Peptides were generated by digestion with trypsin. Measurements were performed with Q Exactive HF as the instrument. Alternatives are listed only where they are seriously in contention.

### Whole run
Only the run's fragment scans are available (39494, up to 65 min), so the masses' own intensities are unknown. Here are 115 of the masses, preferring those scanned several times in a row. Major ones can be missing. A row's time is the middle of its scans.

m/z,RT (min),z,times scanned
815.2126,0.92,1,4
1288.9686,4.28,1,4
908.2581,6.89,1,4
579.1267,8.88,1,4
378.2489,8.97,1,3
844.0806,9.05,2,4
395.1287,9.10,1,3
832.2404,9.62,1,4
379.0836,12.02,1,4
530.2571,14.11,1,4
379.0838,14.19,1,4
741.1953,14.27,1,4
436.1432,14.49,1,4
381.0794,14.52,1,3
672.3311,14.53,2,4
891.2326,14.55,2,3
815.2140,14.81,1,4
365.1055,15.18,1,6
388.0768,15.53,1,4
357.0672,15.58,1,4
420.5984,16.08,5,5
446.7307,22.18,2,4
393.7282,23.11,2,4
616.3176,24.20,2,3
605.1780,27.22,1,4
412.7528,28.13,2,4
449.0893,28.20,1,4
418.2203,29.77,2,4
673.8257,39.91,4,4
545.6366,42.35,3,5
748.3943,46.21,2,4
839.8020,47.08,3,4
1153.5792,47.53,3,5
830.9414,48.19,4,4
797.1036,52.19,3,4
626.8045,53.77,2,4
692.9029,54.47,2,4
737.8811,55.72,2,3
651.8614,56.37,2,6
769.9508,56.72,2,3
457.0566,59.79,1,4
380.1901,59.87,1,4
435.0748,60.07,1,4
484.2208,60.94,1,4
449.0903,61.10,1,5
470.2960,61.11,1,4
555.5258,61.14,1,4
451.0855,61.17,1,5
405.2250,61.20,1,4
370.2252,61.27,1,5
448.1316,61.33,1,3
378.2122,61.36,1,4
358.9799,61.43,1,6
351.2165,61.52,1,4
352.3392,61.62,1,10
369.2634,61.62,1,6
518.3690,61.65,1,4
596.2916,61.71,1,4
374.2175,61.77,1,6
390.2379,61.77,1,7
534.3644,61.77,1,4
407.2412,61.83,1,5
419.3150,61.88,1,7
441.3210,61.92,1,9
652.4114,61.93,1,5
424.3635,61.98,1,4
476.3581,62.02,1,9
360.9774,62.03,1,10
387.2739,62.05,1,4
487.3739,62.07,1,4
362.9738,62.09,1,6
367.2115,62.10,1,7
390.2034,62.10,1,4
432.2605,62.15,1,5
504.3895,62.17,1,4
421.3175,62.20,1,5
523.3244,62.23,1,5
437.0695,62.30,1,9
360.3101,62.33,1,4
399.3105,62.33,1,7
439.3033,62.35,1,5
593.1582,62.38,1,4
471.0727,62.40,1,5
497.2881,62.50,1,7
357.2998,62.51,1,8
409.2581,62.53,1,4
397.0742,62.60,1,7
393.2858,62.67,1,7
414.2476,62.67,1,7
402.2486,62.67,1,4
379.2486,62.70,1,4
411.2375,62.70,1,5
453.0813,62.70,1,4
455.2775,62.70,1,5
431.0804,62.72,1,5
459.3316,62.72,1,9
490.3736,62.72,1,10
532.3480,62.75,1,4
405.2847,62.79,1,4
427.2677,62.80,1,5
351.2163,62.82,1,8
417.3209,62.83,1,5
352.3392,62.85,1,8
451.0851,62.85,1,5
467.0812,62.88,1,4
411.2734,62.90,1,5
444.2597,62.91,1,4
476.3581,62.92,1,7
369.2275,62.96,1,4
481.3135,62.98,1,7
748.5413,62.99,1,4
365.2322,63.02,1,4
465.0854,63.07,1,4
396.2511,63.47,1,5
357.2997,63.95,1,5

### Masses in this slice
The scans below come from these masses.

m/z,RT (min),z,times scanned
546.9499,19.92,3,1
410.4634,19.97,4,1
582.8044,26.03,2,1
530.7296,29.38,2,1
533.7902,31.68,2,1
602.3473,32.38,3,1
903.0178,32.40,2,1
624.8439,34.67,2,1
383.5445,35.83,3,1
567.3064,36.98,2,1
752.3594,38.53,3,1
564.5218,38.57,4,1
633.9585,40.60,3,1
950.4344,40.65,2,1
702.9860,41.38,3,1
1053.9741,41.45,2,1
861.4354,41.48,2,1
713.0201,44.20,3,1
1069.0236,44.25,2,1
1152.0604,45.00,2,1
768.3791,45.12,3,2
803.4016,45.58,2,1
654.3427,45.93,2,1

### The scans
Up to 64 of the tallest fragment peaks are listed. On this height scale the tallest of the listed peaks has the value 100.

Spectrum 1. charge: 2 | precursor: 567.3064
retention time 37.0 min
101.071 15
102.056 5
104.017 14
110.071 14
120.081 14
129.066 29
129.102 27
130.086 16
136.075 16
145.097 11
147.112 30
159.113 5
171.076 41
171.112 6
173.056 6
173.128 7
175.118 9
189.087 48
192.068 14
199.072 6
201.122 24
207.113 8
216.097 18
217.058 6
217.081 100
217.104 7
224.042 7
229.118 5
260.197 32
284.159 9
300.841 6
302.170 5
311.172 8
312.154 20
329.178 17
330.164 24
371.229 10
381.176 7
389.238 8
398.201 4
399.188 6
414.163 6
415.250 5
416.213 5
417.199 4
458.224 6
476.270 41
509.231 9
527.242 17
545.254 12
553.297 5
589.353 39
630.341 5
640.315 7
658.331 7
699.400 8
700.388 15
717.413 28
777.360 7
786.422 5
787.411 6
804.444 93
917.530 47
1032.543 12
Peak identities:
147.112 y1 +K
260.197 y2 +I
389.238 y3 +E
476.270 y4 +S
589.353 y5 +L
717.413 y6 +Q
804.444 y7 +S
917.530 y8 +L
1032.543 y9 +D
217.081 b2 +TD
330.164 b3 +L
417.199 b4 +S
545.254 b5 +Q
658.331 b6 +L
129.102 y1-H2O
130.086 y1-NH3
371.229 y3-H2O
699.400 y6-H2O
700.388 y6-NH3
787.411 y7-NH3
199.072 b2-H2O
312.154 b3-H2O
399.188 b4-H2O
527.242 b5-H2O
189.087 a2
302.170 a3
630.341 a6
173.128 internal LS-CO
201.122 internal LS
216.097 internal SQ
229.118 internal DL
311.172 internal LSQ-H2O
329.178 internal LSQ
416.213 internal SQLS
458.224 internal QLSE
101.071 imm(Q)
102.056 imm(E)
Best match: TDLSQLSEIK (confidence 50%); or TDLSQLSELK (confidence 50%)

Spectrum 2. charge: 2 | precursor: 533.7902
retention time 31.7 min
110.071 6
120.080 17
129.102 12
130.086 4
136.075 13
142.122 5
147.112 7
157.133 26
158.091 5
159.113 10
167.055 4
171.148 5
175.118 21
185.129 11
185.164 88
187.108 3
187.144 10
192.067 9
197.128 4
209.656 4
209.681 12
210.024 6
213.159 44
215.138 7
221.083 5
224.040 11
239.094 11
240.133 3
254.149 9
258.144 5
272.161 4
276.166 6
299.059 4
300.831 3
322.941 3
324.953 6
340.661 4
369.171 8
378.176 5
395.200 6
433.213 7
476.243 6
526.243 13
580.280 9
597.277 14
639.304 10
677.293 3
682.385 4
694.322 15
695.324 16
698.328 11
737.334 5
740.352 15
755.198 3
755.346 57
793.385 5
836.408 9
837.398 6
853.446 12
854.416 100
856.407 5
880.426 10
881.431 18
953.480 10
Peak identities:
175.118 y1 +R
395.200 y3 +YG
526.243 y4 +M
597.277 y5 +A
698.328 y6 +T
755.346 y7 +G
378.176 y7++
854.416 y8 +V
953.480 y9 +V
213.159 b2 +IV
158.091 y1-NH3
340.661 y6-H2O++
737.334 y7-H2O
369.171 y7-H2O++
836.408 y8-H2O
185.164 a2
240.133 internal VGT-H2O
258.144 internal VGT
136.075 imm(Y)
Best match: IVVGTAMYGR (confidence 99%)

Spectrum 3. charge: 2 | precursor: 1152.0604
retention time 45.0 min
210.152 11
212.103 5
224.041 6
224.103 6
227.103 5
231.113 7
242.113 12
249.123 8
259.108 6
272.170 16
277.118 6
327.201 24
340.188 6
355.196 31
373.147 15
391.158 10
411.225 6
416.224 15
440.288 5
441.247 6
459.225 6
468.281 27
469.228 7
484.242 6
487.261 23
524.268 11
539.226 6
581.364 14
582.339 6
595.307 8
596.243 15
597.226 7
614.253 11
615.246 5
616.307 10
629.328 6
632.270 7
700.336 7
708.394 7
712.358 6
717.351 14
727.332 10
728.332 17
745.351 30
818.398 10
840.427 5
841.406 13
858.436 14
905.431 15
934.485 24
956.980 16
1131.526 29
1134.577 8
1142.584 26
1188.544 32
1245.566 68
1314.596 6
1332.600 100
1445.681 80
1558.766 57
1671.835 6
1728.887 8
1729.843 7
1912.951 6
Peak identities:
272.170 y2 +PR
416.224 y4 +GS
487.261 y5 +A
616.307 y6 +E
717.351 y7 +T
818.398 y8 +T
905.431 y9 +S
1131.526 y11 +PE
1188.544 y12 +G
1245.566 y13 +G
1332.600 y14 +S
1445.681 y15 +L
1558.766 y16 +I
1671.835 y17 +I
1728.887 y18 +G
1912.951 y20 +PS
956.980 y20++
277.118 b2 +EF
391.158 b3 +N
632.270 b6 +PSG
745.351 b7 +I
858.436 b8 +I
1314.596 y14-H2O
259.108 b2-H2O
373.147 b3-H2O
614.253 b6-H2O
615.246 b6-NH3
727.332 b7-H2O
840.427 b8-H2O
841.406 b8-NH3
249.123 a2
212.103 internal NP
224.103 internal PSG-H2O
227.103 internal PE
242.113 internal PSG
355.196 internal PSGI
468.281 internal PSGII
581.364 internal PSGIIL
Best match: EFNPSGIILSGGPESTTEAGSPR (confidence 99%)

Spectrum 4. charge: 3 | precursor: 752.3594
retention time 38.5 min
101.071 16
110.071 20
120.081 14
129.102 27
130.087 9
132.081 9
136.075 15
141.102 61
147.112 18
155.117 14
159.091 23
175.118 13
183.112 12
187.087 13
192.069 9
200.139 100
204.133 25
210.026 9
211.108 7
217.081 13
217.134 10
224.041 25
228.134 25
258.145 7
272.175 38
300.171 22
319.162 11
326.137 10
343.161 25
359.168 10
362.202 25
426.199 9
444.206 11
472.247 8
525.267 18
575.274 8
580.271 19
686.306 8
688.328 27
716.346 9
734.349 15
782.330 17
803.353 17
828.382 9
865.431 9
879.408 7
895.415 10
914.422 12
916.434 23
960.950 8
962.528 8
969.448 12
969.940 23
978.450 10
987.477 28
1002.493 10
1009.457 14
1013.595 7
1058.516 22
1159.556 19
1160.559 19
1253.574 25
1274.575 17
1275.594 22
Peak identities:
147.112 y1 +K
204.133 y2 +G
319.162 y3 +D
580.271 y5 +FN
782.330 y7 +SD
895.415 y8 +L
1009.457 y9 +N
1253.574 y11 +PF
828.382 y14++ +HQH
914.422 y16++ +AT
978.450 y17++ +Q
300.171 b2 +LW
865.431 b7
1002.493 b8 +H
129.102 y1-H2O
130.087 y1-NH3
969.448 y17-H2O++
969.940 y17-NH3++
272.175 a2
101.071 imm(Q)
110.071 imm(H)
120.081 imm(F)
159.091 imm(W)
Best match: LWQATHQHPFNLSDFNDGK (confidence 99%)

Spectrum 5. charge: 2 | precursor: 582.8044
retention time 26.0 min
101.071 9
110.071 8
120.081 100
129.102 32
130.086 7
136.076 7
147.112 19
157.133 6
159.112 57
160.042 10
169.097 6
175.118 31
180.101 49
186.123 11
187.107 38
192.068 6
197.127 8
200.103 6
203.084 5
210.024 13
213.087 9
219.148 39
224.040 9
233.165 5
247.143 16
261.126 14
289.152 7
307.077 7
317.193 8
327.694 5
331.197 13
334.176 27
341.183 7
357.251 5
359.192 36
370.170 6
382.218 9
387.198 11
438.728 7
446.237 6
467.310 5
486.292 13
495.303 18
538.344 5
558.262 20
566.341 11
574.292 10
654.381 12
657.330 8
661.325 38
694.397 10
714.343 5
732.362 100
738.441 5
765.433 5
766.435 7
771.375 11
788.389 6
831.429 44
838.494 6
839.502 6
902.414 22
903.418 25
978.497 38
Peak identities:
175.118 y1 +R
317.193 y3 +AA
446.237 y4 +E
574.292 y5 +Q
661.325 y6 +S
732.362 y7 +A
831.429 y8 +V
978.497 y9 +F
187.107 b2 +SV
334.176 b3 +F
169.097 b2-H2O
159.112 a2
219.148 internal VF-CO
247.143 internal VF
101.071 imm(Q)
120.081 imm(F)
Best match: SVFVASQEAAR (confidence 99%)
Probable second peptide in the scan: RGPAIAQAFDAEGKPSK, 3+, precursor 581.65. Ions: y1 147.112, y3 331.197, b4 382.218, b5 495.303, b6 566.341, b7 694.397, b8 765.433

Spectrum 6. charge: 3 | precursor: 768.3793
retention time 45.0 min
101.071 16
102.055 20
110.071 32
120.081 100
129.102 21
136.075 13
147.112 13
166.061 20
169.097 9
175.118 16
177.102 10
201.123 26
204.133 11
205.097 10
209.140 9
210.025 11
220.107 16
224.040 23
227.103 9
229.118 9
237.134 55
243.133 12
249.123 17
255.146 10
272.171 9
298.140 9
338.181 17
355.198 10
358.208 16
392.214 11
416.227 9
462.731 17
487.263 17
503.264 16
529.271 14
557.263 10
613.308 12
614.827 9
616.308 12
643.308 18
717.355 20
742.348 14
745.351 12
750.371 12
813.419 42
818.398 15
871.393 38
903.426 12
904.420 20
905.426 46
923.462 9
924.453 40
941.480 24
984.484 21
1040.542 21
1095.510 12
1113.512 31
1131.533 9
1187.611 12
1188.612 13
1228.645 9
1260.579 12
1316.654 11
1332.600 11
Same neutral mass as scan 3, in a different charge state and at about the same time. Recurring here: scan 3's y4, y5, y6, y7, y8, y9, y11 and y14.
Peak identities:
175.118 y1 +R
272.171 y2 +P
416.227 y4 +GS
487.263 y5 +A
616.308 y6 +E
717.355 y7 +T
818.398 y8 +T
905.426 y9 +S
1131.533 y11 +PE
1332.600 y14 +SGG
745.351 b7
255.146 y2-NH3
1113.512 y11-H2O
557.263 y11-H2O++
1040.542 b10-H2O
102.055 a1
249.123 a2
355.198 internal PSGI
120.081 imm(F)
Best match: EFNPSGIILSGGPESTTEAGSPR (confidence 99%)

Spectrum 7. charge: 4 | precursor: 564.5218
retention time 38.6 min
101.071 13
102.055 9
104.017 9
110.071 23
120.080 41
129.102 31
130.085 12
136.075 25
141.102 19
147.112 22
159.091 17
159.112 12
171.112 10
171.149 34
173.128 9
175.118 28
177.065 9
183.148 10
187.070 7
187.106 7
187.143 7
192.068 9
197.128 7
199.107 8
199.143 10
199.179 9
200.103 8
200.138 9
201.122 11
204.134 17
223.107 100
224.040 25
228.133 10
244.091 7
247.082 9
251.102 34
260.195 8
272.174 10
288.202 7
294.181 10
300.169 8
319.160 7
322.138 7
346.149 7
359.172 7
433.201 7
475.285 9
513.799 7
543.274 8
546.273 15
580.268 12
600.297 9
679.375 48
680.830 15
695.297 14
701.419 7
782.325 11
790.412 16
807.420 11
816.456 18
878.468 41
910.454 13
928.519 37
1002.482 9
The same neutral mass as scan 4, in a different charge state and at about the same time. Shared peaks include scan 4's b2, b8, y1, y2, y3, y5 and y7.
Peak identities:
147.112 y1 +K
204.134 y2 +G
319.160 y3 +D
433.201 y4 +N
580.268 y5 +F
695.297 y6 +D
782.325 y7 +S
300.169 b2 +LW
1002.482 b8
680.830 b11++ +PFN
129.102 y1-H2O
130.085 y1-NH3
187.106 y2-NH3
272.174 a2
359.172 internal PFN
101.071 imm(Q)
110.071 imm(H)
120.080 imm(F)
159.091 imm(W)
Best match: LWQATHQHPFNLSDFNDGK (confidence 99%)

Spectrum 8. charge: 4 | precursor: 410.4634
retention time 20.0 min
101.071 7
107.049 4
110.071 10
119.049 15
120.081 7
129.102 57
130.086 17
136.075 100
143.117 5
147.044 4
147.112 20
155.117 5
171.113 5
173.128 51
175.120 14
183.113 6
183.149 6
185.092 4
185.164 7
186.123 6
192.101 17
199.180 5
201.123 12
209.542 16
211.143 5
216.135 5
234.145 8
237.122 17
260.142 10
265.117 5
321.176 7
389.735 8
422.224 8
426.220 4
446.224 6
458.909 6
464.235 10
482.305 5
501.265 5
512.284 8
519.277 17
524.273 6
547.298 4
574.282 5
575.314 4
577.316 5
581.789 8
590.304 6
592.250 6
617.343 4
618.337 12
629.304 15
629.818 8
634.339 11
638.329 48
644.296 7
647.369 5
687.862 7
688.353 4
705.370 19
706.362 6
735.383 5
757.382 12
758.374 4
Peak identities:
147.112 y1 +K
234.145 y2 +S
321.176 y3 +S
422.224 y4 +T
519.277 y5 +P
260.142 y5++
647.369 y6 +K
446.224 y8++ +ED
524.273 y9++ +R
581.789 y10++ +D
638.329 y11++ +L
687.862 y12++ +V
458.909 y12+++
265.117 b2 +YT
129.102 y1-H2O
130.086 y1-NH3
216.135 y2-H2O
501.265 y5-H2O
629.818 y11-NH3++
574.282 b5-H2O
237.122 a2
173.128 internal TV-CO
183.113 internal TV-H2O
201.123 internal TV
136.075 imm(Y)
Best match: YTVLDREDKPTSSK (confidence 99%)

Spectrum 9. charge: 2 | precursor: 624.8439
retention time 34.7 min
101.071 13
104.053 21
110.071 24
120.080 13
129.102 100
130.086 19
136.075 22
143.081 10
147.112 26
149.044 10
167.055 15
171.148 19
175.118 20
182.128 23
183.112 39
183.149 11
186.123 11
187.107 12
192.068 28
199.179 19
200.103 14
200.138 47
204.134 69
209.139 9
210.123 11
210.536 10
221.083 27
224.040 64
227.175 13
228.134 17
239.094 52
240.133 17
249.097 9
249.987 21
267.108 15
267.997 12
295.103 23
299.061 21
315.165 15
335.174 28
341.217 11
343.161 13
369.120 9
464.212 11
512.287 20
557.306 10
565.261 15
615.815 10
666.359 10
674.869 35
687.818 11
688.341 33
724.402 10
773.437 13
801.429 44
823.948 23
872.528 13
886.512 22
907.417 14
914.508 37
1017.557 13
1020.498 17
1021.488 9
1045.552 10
Peak identities:
147.112 y1 +K
204.134 y2 +G
335.174 y3 +M
557.306 b5
688.341 b6 +M
801.429 b7 +L
914.508 b8 +L
1045.552 b9 +M
129.102 y1-H2O
130.086 y1-NH3
186.123 y2-H2O
187.107 y2-NH3
886.512 a8
1017.557 a9
104.053 imm(M)
Best match: RVTEAMLLMGK (confidence 99%)

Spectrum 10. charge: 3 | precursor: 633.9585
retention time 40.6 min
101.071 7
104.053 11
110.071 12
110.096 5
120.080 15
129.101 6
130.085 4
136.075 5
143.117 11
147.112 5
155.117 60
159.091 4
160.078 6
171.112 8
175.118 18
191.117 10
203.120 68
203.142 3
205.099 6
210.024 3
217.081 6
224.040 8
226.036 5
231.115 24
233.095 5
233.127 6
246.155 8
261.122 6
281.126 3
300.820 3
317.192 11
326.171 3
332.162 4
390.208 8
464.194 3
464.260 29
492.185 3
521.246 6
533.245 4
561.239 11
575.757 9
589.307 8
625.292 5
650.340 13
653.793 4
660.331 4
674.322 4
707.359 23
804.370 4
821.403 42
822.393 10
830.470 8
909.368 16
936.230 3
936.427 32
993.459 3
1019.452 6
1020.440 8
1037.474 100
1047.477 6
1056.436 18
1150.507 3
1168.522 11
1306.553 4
Peak identities:
175.118 y1 +R
390.208 y3 +SQ
521.246 y4 +M
909.368 y8
1056.436 y9 +F
653.793 y11++ +HL
171.112 b2 +VA
143.117 a2
101.071 imm(Q)
104.053 imm(M)
110.071 imm(H)
120.080 imm(F)
136.075 imm(Y)
Best match: VAPYYHLFGSDEMSQR (confidence 90%)

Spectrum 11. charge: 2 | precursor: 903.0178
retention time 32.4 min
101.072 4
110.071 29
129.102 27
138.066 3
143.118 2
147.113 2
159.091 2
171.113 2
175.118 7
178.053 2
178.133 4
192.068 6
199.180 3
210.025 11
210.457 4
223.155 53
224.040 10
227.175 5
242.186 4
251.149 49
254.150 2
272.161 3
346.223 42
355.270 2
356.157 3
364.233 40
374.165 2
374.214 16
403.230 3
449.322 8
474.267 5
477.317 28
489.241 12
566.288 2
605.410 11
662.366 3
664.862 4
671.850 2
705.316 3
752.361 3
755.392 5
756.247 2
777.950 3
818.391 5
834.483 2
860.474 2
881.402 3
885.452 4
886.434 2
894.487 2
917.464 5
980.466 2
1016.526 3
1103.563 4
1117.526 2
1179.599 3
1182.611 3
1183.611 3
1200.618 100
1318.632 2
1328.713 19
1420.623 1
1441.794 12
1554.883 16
Peak identities:
175.118 y1 +R
374.214 y3 +QA
489.241 y4 +D
705.316 y6 +TD
818.391 y7 +L
917.464 y8 +V
1016.526 y9 +V
1103.563 y10 +S
1200.618 y11 +P
1328.713 y12 +K
664.862 y12++
1441.794 y13 +L
1554.883 y14 +L
777.950 y14++
834.483 y15++ +I
251.149 b2 +HI
364.233 b3 +L
477.317 b4 +L
605.410 b5 +K
1182.611 y11-H2O
346.223 b3-H2O
223.155 a2
449.322 a4
199.180 internal IL-CO
227.175 internal IL
242.186 internal LK
355.270 internal LLK
101.072 imm(Q)
110.071 imm(H)
1183.611 y11-H2O isotope
Best match: HILLKPSVVLTDDQAR (confidence 99%)

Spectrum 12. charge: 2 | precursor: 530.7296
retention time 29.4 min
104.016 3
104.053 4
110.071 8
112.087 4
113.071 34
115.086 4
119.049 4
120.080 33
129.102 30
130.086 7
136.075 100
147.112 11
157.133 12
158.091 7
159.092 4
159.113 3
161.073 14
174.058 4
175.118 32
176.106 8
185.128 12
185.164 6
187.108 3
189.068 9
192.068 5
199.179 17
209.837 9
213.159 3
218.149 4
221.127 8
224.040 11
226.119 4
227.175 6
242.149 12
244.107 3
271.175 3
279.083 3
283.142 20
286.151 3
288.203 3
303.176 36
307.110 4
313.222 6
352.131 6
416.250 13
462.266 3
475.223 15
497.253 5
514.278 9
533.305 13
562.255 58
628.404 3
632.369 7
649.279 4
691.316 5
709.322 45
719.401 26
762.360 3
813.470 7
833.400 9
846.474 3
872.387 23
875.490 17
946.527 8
Peak identities:
175.118 y1 +R
303.176 y3 +GA
475.223 y5 +GD
562.255 y6 +S
709.322 y7 +F
872.387 y8 +Y
189.068 b2 +GM
352.131 b3 +Y
158.091 y1-NH3
286.151 y3-NH3
691.316 y7-H2O
161.073 a2
104.053 imm(M)
112.087 imm(R-NH3)
120.080 imm(F)
136.075 imm(Y)
Best match: GMYFSGDGAR (confidence 99%)

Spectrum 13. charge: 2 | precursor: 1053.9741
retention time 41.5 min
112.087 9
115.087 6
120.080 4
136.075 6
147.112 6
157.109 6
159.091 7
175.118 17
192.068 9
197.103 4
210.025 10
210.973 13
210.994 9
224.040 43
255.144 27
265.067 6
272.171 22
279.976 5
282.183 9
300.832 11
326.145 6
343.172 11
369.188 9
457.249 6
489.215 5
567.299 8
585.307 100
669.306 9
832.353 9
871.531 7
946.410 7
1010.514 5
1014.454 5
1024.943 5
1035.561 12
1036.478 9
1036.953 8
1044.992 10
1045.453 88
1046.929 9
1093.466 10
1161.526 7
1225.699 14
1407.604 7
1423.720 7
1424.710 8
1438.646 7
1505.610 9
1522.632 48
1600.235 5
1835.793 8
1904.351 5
Peak identities:
175.118 y1 +R
272.171 y2 +P
457.249 y4 +AN
585.307 y5 +Q
1161.526 y9
1438.646 y11 +YN
343.172 b3 +RGE
669.306 b5 +YY
832.353 b6 +Y
946.410 b7 +N
1093.466 b8 +F
1407.604 b10 +WQ
1522.632 b11 +D
1835.793 b14 +QAN
157.109 y1-H2O
255.144 y2-NH3
369.188 y3-NH3
197.103 b2-NH3
326.145 b3-NH3
489.215 b4-NH3
1505.610 b11-NH3
1045.453 precursor-NH3++
112.087 imm(R-NH3)
120.080 imm(F)
136.075 imm(Y)
159.091 imm(W)
Best match: RGEYYYNFWQDQANPR (confidence 99%)

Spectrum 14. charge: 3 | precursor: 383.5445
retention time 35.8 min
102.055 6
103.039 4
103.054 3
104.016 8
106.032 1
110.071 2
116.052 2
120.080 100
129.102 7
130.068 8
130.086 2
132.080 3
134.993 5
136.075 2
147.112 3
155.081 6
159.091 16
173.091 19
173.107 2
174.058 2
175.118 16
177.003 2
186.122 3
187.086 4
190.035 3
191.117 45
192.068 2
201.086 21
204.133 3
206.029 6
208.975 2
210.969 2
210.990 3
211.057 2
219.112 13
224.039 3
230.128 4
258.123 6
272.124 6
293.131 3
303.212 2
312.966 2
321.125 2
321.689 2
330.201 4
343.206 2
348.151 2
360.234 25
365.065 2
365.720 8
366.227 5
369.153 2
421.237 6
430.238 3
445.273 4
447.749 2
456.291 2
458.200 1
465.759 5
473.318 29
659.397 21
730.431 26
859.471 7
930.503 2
Peak identities:
175.118 y1 +R
303.212 y2 +K
360.234 y3 +G
473.318 y4 +L
659.397 y5 +W
330.201 y5++
730.431 y6 +A
365.720 y6++
859.471 y7 +E
430.238 y7++
930.503 y8 +A
465.759 y8++
219.112 b2 +AF
343.206 y3-NH3
456.291 y4-NH3
321.689 y5-NH3++
421.237 y7-H2O++
191.117 a2
173.091 internal AE-CO
186.122 internal GK
201.086 internal AE
230.128 internal AW-CO
258.123 internal AW
272.124 internal AEA
348.151 internal FAE
458.200 internal AEAW
102.055 imm(E)
120.080 imm(F)
159.091 imm(W)
Best match: AFAEAWLGKR (confidence 99%)

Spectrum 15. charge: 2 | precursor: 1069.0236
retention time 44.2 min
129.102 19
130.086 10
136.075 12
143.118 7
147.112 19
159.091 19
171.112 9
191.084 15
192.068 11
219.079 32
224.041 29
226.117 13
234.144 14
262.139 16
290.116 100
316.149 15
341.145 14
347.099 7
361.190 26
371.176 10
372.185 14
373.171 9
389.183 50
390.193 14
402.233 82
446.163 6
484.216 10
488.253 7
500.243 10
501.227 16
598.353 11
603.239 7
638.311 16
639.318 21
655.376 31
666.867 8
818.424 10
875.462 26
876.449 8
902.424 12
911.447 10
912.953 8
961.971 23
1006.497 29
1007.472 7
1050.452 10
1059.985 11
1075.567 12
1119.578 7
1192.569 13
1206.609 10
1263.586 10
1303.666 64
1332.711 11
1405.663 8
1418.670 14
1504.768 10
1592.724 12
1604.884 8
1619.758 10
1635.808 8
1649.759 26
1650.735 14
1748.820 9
Peak identities:
147.112 y1 +K
262.139 y2 +D
390.193 y3 +Q
1075.567 y9
1332.711 y11 +TR
666.867 y11++
1504.768 y13 +GD
1635.808 y14 +M
911.447 y15++ +W
961.971 y16++ +T
316.149 b3 +VDT
1405.663 b12
1619.758 b14 +TL
129.102 y1-H2O
130.086 y1-NH3
372.185 y3-H2O
373.171 y3-NH3
500.243 y4-H2O
501.227 y4-NH3
484.216 b4-H2O
159.091 imm(W)
Best match: VDTWMGDTRPVFTLQQDK (confidence 99%)

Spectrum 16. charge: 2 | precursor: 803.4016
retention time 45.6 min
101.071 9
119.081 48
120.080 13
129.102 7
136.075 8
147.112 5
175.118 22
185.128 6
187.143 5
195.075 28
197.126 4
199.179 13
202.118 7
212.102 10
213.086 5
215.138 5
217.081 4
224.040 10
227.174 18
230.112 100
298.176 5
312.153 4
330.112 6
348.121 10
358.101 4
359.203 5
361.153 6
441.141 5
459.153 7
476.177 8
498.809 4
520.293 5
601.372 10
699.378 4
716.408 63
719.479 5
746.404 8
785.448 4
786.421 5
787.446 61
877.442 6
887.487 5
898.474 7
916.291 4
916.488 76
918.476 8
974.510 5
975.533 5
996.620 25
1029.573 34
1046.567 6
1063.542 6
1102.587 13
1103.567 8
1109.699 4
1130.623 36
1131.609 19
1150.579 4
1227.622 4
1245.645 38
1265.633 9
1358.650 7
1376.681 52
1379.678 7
Peak identities:
175.118 y1 +R
520.293 y4 +TLM
716.408 y6 +PV
787.446 y7 +A
916.488 y8 +E
1029.573 y9 +L
1130.623 y10 +T
1245.645 y11 +D
1376.681 y12 +M
230.112 b2 +TQ
361.153 b3 +M
476.177 b4 +D
699.378 y6-NH3
898.474 y8-H2O
212.102 b2-H2O
213.086 b2-NH3
459.153 b4-NH3
202.118 a2
187.143 internal TL-CO
197.126 internal PV
215.138 internal TL
217.081 internal DT
298.176 internal PVT
330.112 internal MDT-H2O
348.121 internal MDT
101.071 imm(Q)
Best match: TQMDTLEAPVTLMR (confidence 99%)

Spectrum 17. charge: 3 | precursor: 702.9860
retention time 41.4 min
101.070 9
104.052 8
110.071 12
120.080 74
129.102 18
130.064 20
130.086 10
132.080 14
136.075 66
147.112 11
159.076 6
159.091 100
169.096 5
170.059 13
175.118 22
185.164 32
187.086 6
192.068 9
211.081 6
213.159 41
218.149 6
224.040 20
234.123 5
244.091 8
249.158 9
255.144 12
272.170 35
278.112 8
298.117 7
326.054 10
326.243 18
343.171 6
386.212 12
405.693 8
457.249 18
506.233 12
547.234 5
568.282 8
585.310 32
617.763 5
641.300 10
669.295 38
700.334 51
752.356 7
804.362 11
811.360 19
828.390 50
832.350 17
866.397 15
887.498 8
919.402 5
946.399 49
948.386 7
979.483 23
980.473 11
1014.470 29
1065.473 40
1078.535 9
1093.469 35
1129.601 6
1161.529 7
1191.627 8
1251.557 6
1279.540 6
Same neutral mass as scan 13, in a different charge state and at about the same time. Recurring here: scan 13's b6, b7, b8, y1, y2, y4, y5 and y9.
Peak identities:
175.118 y1 +R
272.170 y2 +P
386.212 y3 +N
457.249 y4 +A
585.310 y5 +Q
700.334 y6 +D
828.390 y7 +Q
1014.470 y8 +W
1161.529 y9 +F
343.171 b3 +RGE
506.233 b4 +Y
669.295 b5 +Y
832.350 b6 +Y
946.399 b7 +N
1093.469 b8 +F
547.234 b8++
1279.540 b9 +W
255.144 y2-NH3
568.282 y5-NH3
811.360 y7-NH3
405.693 y7-H2O++
641.300 a5
804.362 a6
1065.473 a8
1251.557 a9
244.091 internal QD
278.112 internal YN
101.070 imm(Q)
120.080 imm(F)
136.075 imm(Y)
159.091 imm(W)
Best match: RGEYYYNFWQDQANPR (confidence 99%)

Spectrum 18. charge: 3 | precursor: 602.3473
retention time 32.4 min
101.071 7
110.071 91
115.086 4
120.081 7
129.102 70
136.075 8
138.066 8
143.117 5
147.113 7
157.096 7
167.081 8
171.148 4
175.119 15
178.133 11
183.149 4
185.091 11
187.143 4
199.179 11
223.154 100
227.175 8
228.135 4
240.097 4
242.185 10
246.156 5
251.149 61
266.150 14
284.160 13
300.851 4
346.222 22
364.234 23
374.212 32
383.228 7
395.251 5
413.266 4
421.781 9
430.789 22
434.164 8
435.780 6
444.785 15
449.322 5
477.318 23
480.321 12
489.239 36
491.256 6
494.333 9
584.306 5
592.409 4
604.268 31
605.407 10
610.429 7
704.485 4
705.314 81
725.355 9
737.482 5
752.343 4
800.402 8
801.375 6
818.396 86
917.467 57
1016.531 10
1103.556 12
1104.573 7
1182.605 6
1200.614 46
The same neutral mass as scan 11, at another charge and at about the same time. Shared peaks include that scan's y3, y4, y6, y7, y8, y9, y10 and y11.
Peak identities:
175.119 y1 +R
246.156 y2 +A
374.212 y3 +Q
489.239 y4 +D
604.268 y5 +D
705.314 y6 +T
818.396 y7 +L
917.467 y8 +V
1016.531 y9 +V
1103.556 y10 +S
1200.614 y11 +P
251.149 b2 +HI
364.234 b3 +L
477.318 b4 +L
605.407 b5 +K
395.251 b7++ +PS
444.785 b8++ +V
801.375 y7-NH3
1182.605 y11-H2O
346.222 b3-H2O
435.780 b8-H2O++
223.154 a2
449.322 a4
157.096 internal PS-CO
167.081 internal PS-H2O
185.091 internal PS
199.179 internal IL-CO
227.175 internal IL
242.185 internal LK
266.150 internal PSV-H2O
284.160 internal PSV
383.228 internal PSVV
101.071 imm(Q)
110.071 imm(H)
Best match: HILLKPSVVLTDDQAR (confidence 99%)

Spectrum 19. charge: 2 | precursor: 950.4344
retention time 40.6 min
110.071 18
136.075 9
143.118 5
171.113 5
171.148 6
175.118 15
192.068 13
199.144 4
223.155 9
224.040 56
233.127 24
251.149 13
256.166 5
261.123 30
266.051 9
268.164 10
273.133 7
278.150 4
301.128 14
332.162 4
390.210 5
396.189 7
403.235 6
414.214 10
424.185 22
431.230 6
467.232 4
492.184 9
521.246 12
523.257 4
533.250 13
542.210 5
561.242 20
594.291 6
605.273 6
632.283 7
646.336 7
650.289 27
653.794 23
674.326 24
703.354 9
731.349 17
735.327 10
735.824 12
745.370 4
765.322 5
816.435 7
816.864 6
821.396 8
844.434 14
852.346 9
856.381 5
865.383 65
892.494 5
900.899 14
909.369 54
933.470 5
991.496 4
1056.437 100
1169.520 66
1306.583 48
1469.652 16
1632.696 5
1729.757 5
The same neutral mass as scan 10, in a different charge state and at about the same time. The peaks in common include that scan's b2, y1, y3, y4, y8, y9 and y11++.
Peak identities:
175.118 y1 +R
390.210 y3 +SQ
521.246 y4 +M
650.289 y5 +E
765.322 y6 +D
852.346 y7 +S
909.369 y8 +G
1056.437 y9 +F
1169.520 y10 +L
1306.583 y11 +H
653.794 y11++
1469.652 y12 +Y
735.327 y12++
1632.696 y13 +Y
816.864 y13++
1729.757 y14 +P
865.383 y14++
900.899 y15++ +A
171.113 b2 +VA
268.164 b3 +P
431.230 b4 +Y
594.291 b5 +Y
731.349 b6 +H
844.434 b7 +L
991.496 b8 +F
632.283 y5-H2O
856.381 y14-H2O++
143.118 a2
403.235 a4
703.354 a6
816.435 a7
223.155 internal HL-CO
233.127 internal PY-CO
251.149 internal HL
261.123 internal PY
273.133 internal YH-CO
301.128 internal YH
332.162 internal APY
414.214 internal YHL
424.185 internal PYY
561.242 internal PYYH
674.326 internal PYYHL
821.396 internal PYYHLF
110.071 imm(H)
136.075 imm(Y)
735.824 y12++ isotope
Best match: VAPYYHLFGSDEMSQR (confidence 99%)

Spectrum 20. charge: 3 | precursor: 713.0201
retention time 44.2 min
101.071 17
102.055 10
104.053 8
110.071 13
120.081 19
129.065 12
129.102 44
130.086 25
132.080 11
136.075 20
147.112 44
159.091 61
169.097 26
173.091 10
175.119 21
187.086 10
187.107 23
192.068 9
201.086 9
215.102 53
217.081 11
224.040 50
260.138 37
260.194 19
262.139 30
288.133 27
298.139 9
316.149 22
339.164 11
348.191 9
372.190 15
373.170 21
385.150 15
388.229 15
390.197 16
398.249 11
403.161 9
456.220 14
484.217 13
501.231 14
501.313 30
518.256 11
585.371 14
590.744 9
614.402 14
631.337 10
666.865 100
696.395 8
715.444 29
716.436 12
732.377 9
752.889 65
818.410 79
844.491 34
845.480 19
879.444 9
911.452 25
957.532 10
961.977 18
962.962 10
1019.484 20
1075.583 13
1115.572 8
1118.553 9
The same neutral mass as scan 15, at another charge and at about the same time. Shared peaks include scan 15's b3, y1, y2, y3, y9, y11++, y15++ and y16++.
Peak identities:
147.112 y1 +K
262.139 y2 +D
390.197 y3 +Q
518.256 y4 +Q
631.337 y5 +L
732.377 y6 +T
879.444 y7 +F
1075.583 y9 +PV
666.865 y11++ +TR
752.889 y13++ +GD
818.410 y14++ +M
911.452 y15++ +W
961.977 y16++ +T
1019.484 y17++ +D
215.102 b2 +VD
316.149 b3 +T
129.102 y1-H2O
130.086 y1-NH3
372.190 y3-H2O
373.170 y3-NH3
187.086 y3-NH3++
501.231 y4-NH3
298.139 b3-H2O
484.217 b4-H2O
187.107 a2
217.081 internal DT
260.138 internal TW-CO
288.133 internal TW
348.191 internal VFT
385.150 internal DTW-H2O
403.161 internal DTW
101.071 imm(Q)
104.053 imm(M)
120.081 imm(F)
159.091 imm(W)
Best match: VDTWMGDTRPVFTLQQDK (confidence 99%)

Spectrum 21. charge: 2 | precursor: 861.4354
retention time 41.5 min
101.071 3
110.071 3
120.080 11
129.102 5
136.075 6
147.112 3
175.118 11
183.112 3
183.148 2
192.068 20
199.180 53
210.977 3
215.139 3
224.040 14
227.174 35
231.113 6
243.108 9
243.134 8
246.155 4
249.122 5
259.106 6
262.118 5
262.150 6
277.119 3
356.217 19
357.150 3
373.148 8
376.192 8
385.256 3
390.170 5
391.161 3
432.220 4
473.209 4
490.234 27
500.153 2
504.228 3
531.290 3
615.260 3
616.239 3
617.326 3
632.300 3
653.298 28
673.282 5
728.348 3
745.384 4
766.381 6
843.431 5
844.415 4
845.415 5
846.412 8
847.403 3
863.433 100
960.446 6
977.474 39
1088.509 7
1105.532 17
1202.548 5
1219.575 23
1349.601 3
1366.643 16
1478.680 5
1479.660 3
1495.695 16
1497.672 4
Peak identities:
175.118 y1 +R
262.150 y2 +S
376.192 y3 +N
490.234 y4 +N
653.298 y5 +Y
766.381 y6 +L
863.433 y7 +P
432.220 y7++
977.474 y8 +N
1105.532 y9 +Q
1219.575 y10 +N
1366.643 y11 +F
1495.695 y12 +E
227.174 b2 +II
356.217 b3 +E
617.326 b5 +FN
745.384 b6 +Q
473.209 y4-NH3
845.415 y7-H2O
846.412 y7-NH3
960.446 y8-NH3
1088.509 y9-NH3
1202.548 y10-NH3
199.180 a2
215.139 internal IE-CO
243.108 internal NQ
243.134 internal IE
249.122 internal EF-CO
259.106 internal EF-H2O
262.118 internal FN
277.119 internal EF
357.150 internal NQN
373.148 internal EFN-H2O
391.161 internal EFN
101.071 imm(Q)
120.080 imm(F)
136.075 imm(Y)
Best match: IIEFNQNPLYNNSR (confidence 99%)

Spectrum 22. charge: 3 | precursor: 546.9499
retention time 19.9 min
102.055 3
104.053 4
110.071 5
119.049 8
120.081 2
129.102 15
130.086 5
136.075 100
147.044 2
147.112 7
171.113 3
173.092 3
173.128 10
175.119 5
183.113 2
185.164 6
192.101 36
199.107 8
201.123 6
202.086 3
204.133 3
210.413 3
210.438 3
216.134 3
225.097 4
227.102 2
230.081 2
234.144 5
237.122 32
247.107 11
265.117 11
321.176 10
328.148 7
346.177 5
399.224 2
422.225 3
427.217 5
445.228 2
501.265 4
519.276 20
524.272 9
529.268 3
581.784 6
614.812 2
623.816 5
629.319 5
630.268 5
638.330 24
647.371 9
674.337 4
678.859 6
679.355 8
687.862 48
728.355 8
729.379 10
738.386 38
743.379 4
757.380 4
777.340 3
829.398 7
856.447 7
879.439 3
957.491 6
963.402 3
The same neutral mass as scan 8, at another charge and at about the same time. Recurring here: scan 8's y3, y4, y5, y6, y9++, y10++, y11++ and y12++.
Peak identities:
147.112 y1 +K
234.144 y2 +S
321.176 y3 +S
422.225 y4 +T
519.276 y5 +P
647.371 y6 +K
524.272 y9++ +RED
581.784 y10++ +D
638.330 y11++ +L
687.862 y12++ +V
738.386 y13++ +T
265.117 b2 +YT
129.102 y1-H2O
130.086 y1-NH3
216.134 y2-H2O
501.265 y5-H2O
629.319 y11-H2O++
678.859 y12-H2O++
679.355 y12-NH3++
729.379 y13-H2O++
247.107 b2-H2O
346.177 b3-H2O
237.122 a2
171.113 internal PT-CO
173.128 internal TV-CO
183.113 internal TV-H2O
199.107 internal PT
201.123 internal TV
529.268 internal REDK
102.055 imm(E)
136.075 imm(Y)
Best match: YTVLDREDKPTSSK (confidence 99%)

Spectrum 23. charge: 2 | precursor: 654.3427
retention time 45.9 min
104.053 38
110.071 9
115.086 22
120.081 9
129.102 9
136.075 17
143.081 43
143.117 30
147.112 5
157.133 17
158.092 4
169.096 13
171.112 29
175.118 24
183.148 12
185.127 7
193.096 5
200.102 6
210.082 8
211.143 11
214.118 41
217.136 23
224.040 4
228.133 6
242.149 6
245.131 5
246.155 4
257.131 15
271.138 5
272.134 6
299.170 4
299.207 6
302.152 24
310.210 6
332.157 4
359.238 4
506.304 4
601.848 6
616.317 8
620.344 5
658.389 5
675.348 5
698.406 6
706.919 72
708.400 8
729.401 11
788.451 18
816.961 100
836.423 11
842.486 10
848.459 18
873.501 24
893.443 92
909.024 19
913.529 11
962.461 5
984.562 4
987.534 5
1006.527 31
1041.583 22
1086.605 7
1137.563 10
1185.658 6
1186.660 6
Peak identities:
175.118 y1 +R
246.155 y2 +A
359.238 y3 +L
506.304 y4 +F
620.344 y5 +N
836.423 y7 +ES
893.443 y8 +G
1006.527 y9 +L
1137.563 y10 +M
171.112 b2 +GI
302.152 b3 +M
158.092 y1-NH3
143.117 a2
104.053 imm(M)
120.081 imm(F)
Best match: GIMLGESNFLAR (confidence 99%)

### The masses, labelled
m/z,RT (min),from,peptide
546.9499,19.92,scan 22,YTVLDREDKPTSSK
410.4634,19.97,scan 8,YTVLDREDKPTSSK
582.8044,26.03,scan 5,SVFVASQEAAR
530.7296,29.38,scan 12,GMYFSGDGAR
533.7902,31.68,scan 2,IVVGTAMYGR
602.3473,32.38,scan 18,HILLKPSVVLTDDQAR
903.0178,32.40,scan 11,HILLKPSVVLTDDQAR
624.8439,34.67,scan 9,RVTEAMLLMGK
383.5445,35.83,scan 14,AFAEAWLGKR
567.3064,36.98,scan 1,TDLSQLSEIK (I or L uncertain)
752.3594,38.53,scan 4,LWQATHQHPFNLSDFNDGK
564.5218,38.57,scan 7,LWQATHQHPFNLSDFNDGK
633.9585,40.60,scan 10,VAPYYHLFGSDEMSQR
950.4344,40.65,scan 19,VAPYYHLFGSDEMSQR
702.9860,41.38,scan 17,RGEYYYNFWQDQANPR
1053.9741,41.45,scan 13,RGEYYYNFWQDQANPR
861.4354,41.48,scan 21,IIEFNQNPLYNNSR
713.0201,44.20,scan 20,VDTWMGDTRPVFTLQQDK
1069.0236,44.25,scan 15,VDTWMGDTRPVFTLQQDK
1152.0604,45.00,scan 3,EFNPSGIILSGGPESTTEAGSPR
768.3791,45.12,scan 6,EFNPSGIILSGGPESTTEAGSPR
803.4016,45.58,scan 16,TQMDTLEAPVTLMR
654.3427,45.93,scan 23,GIMLGESNFLAR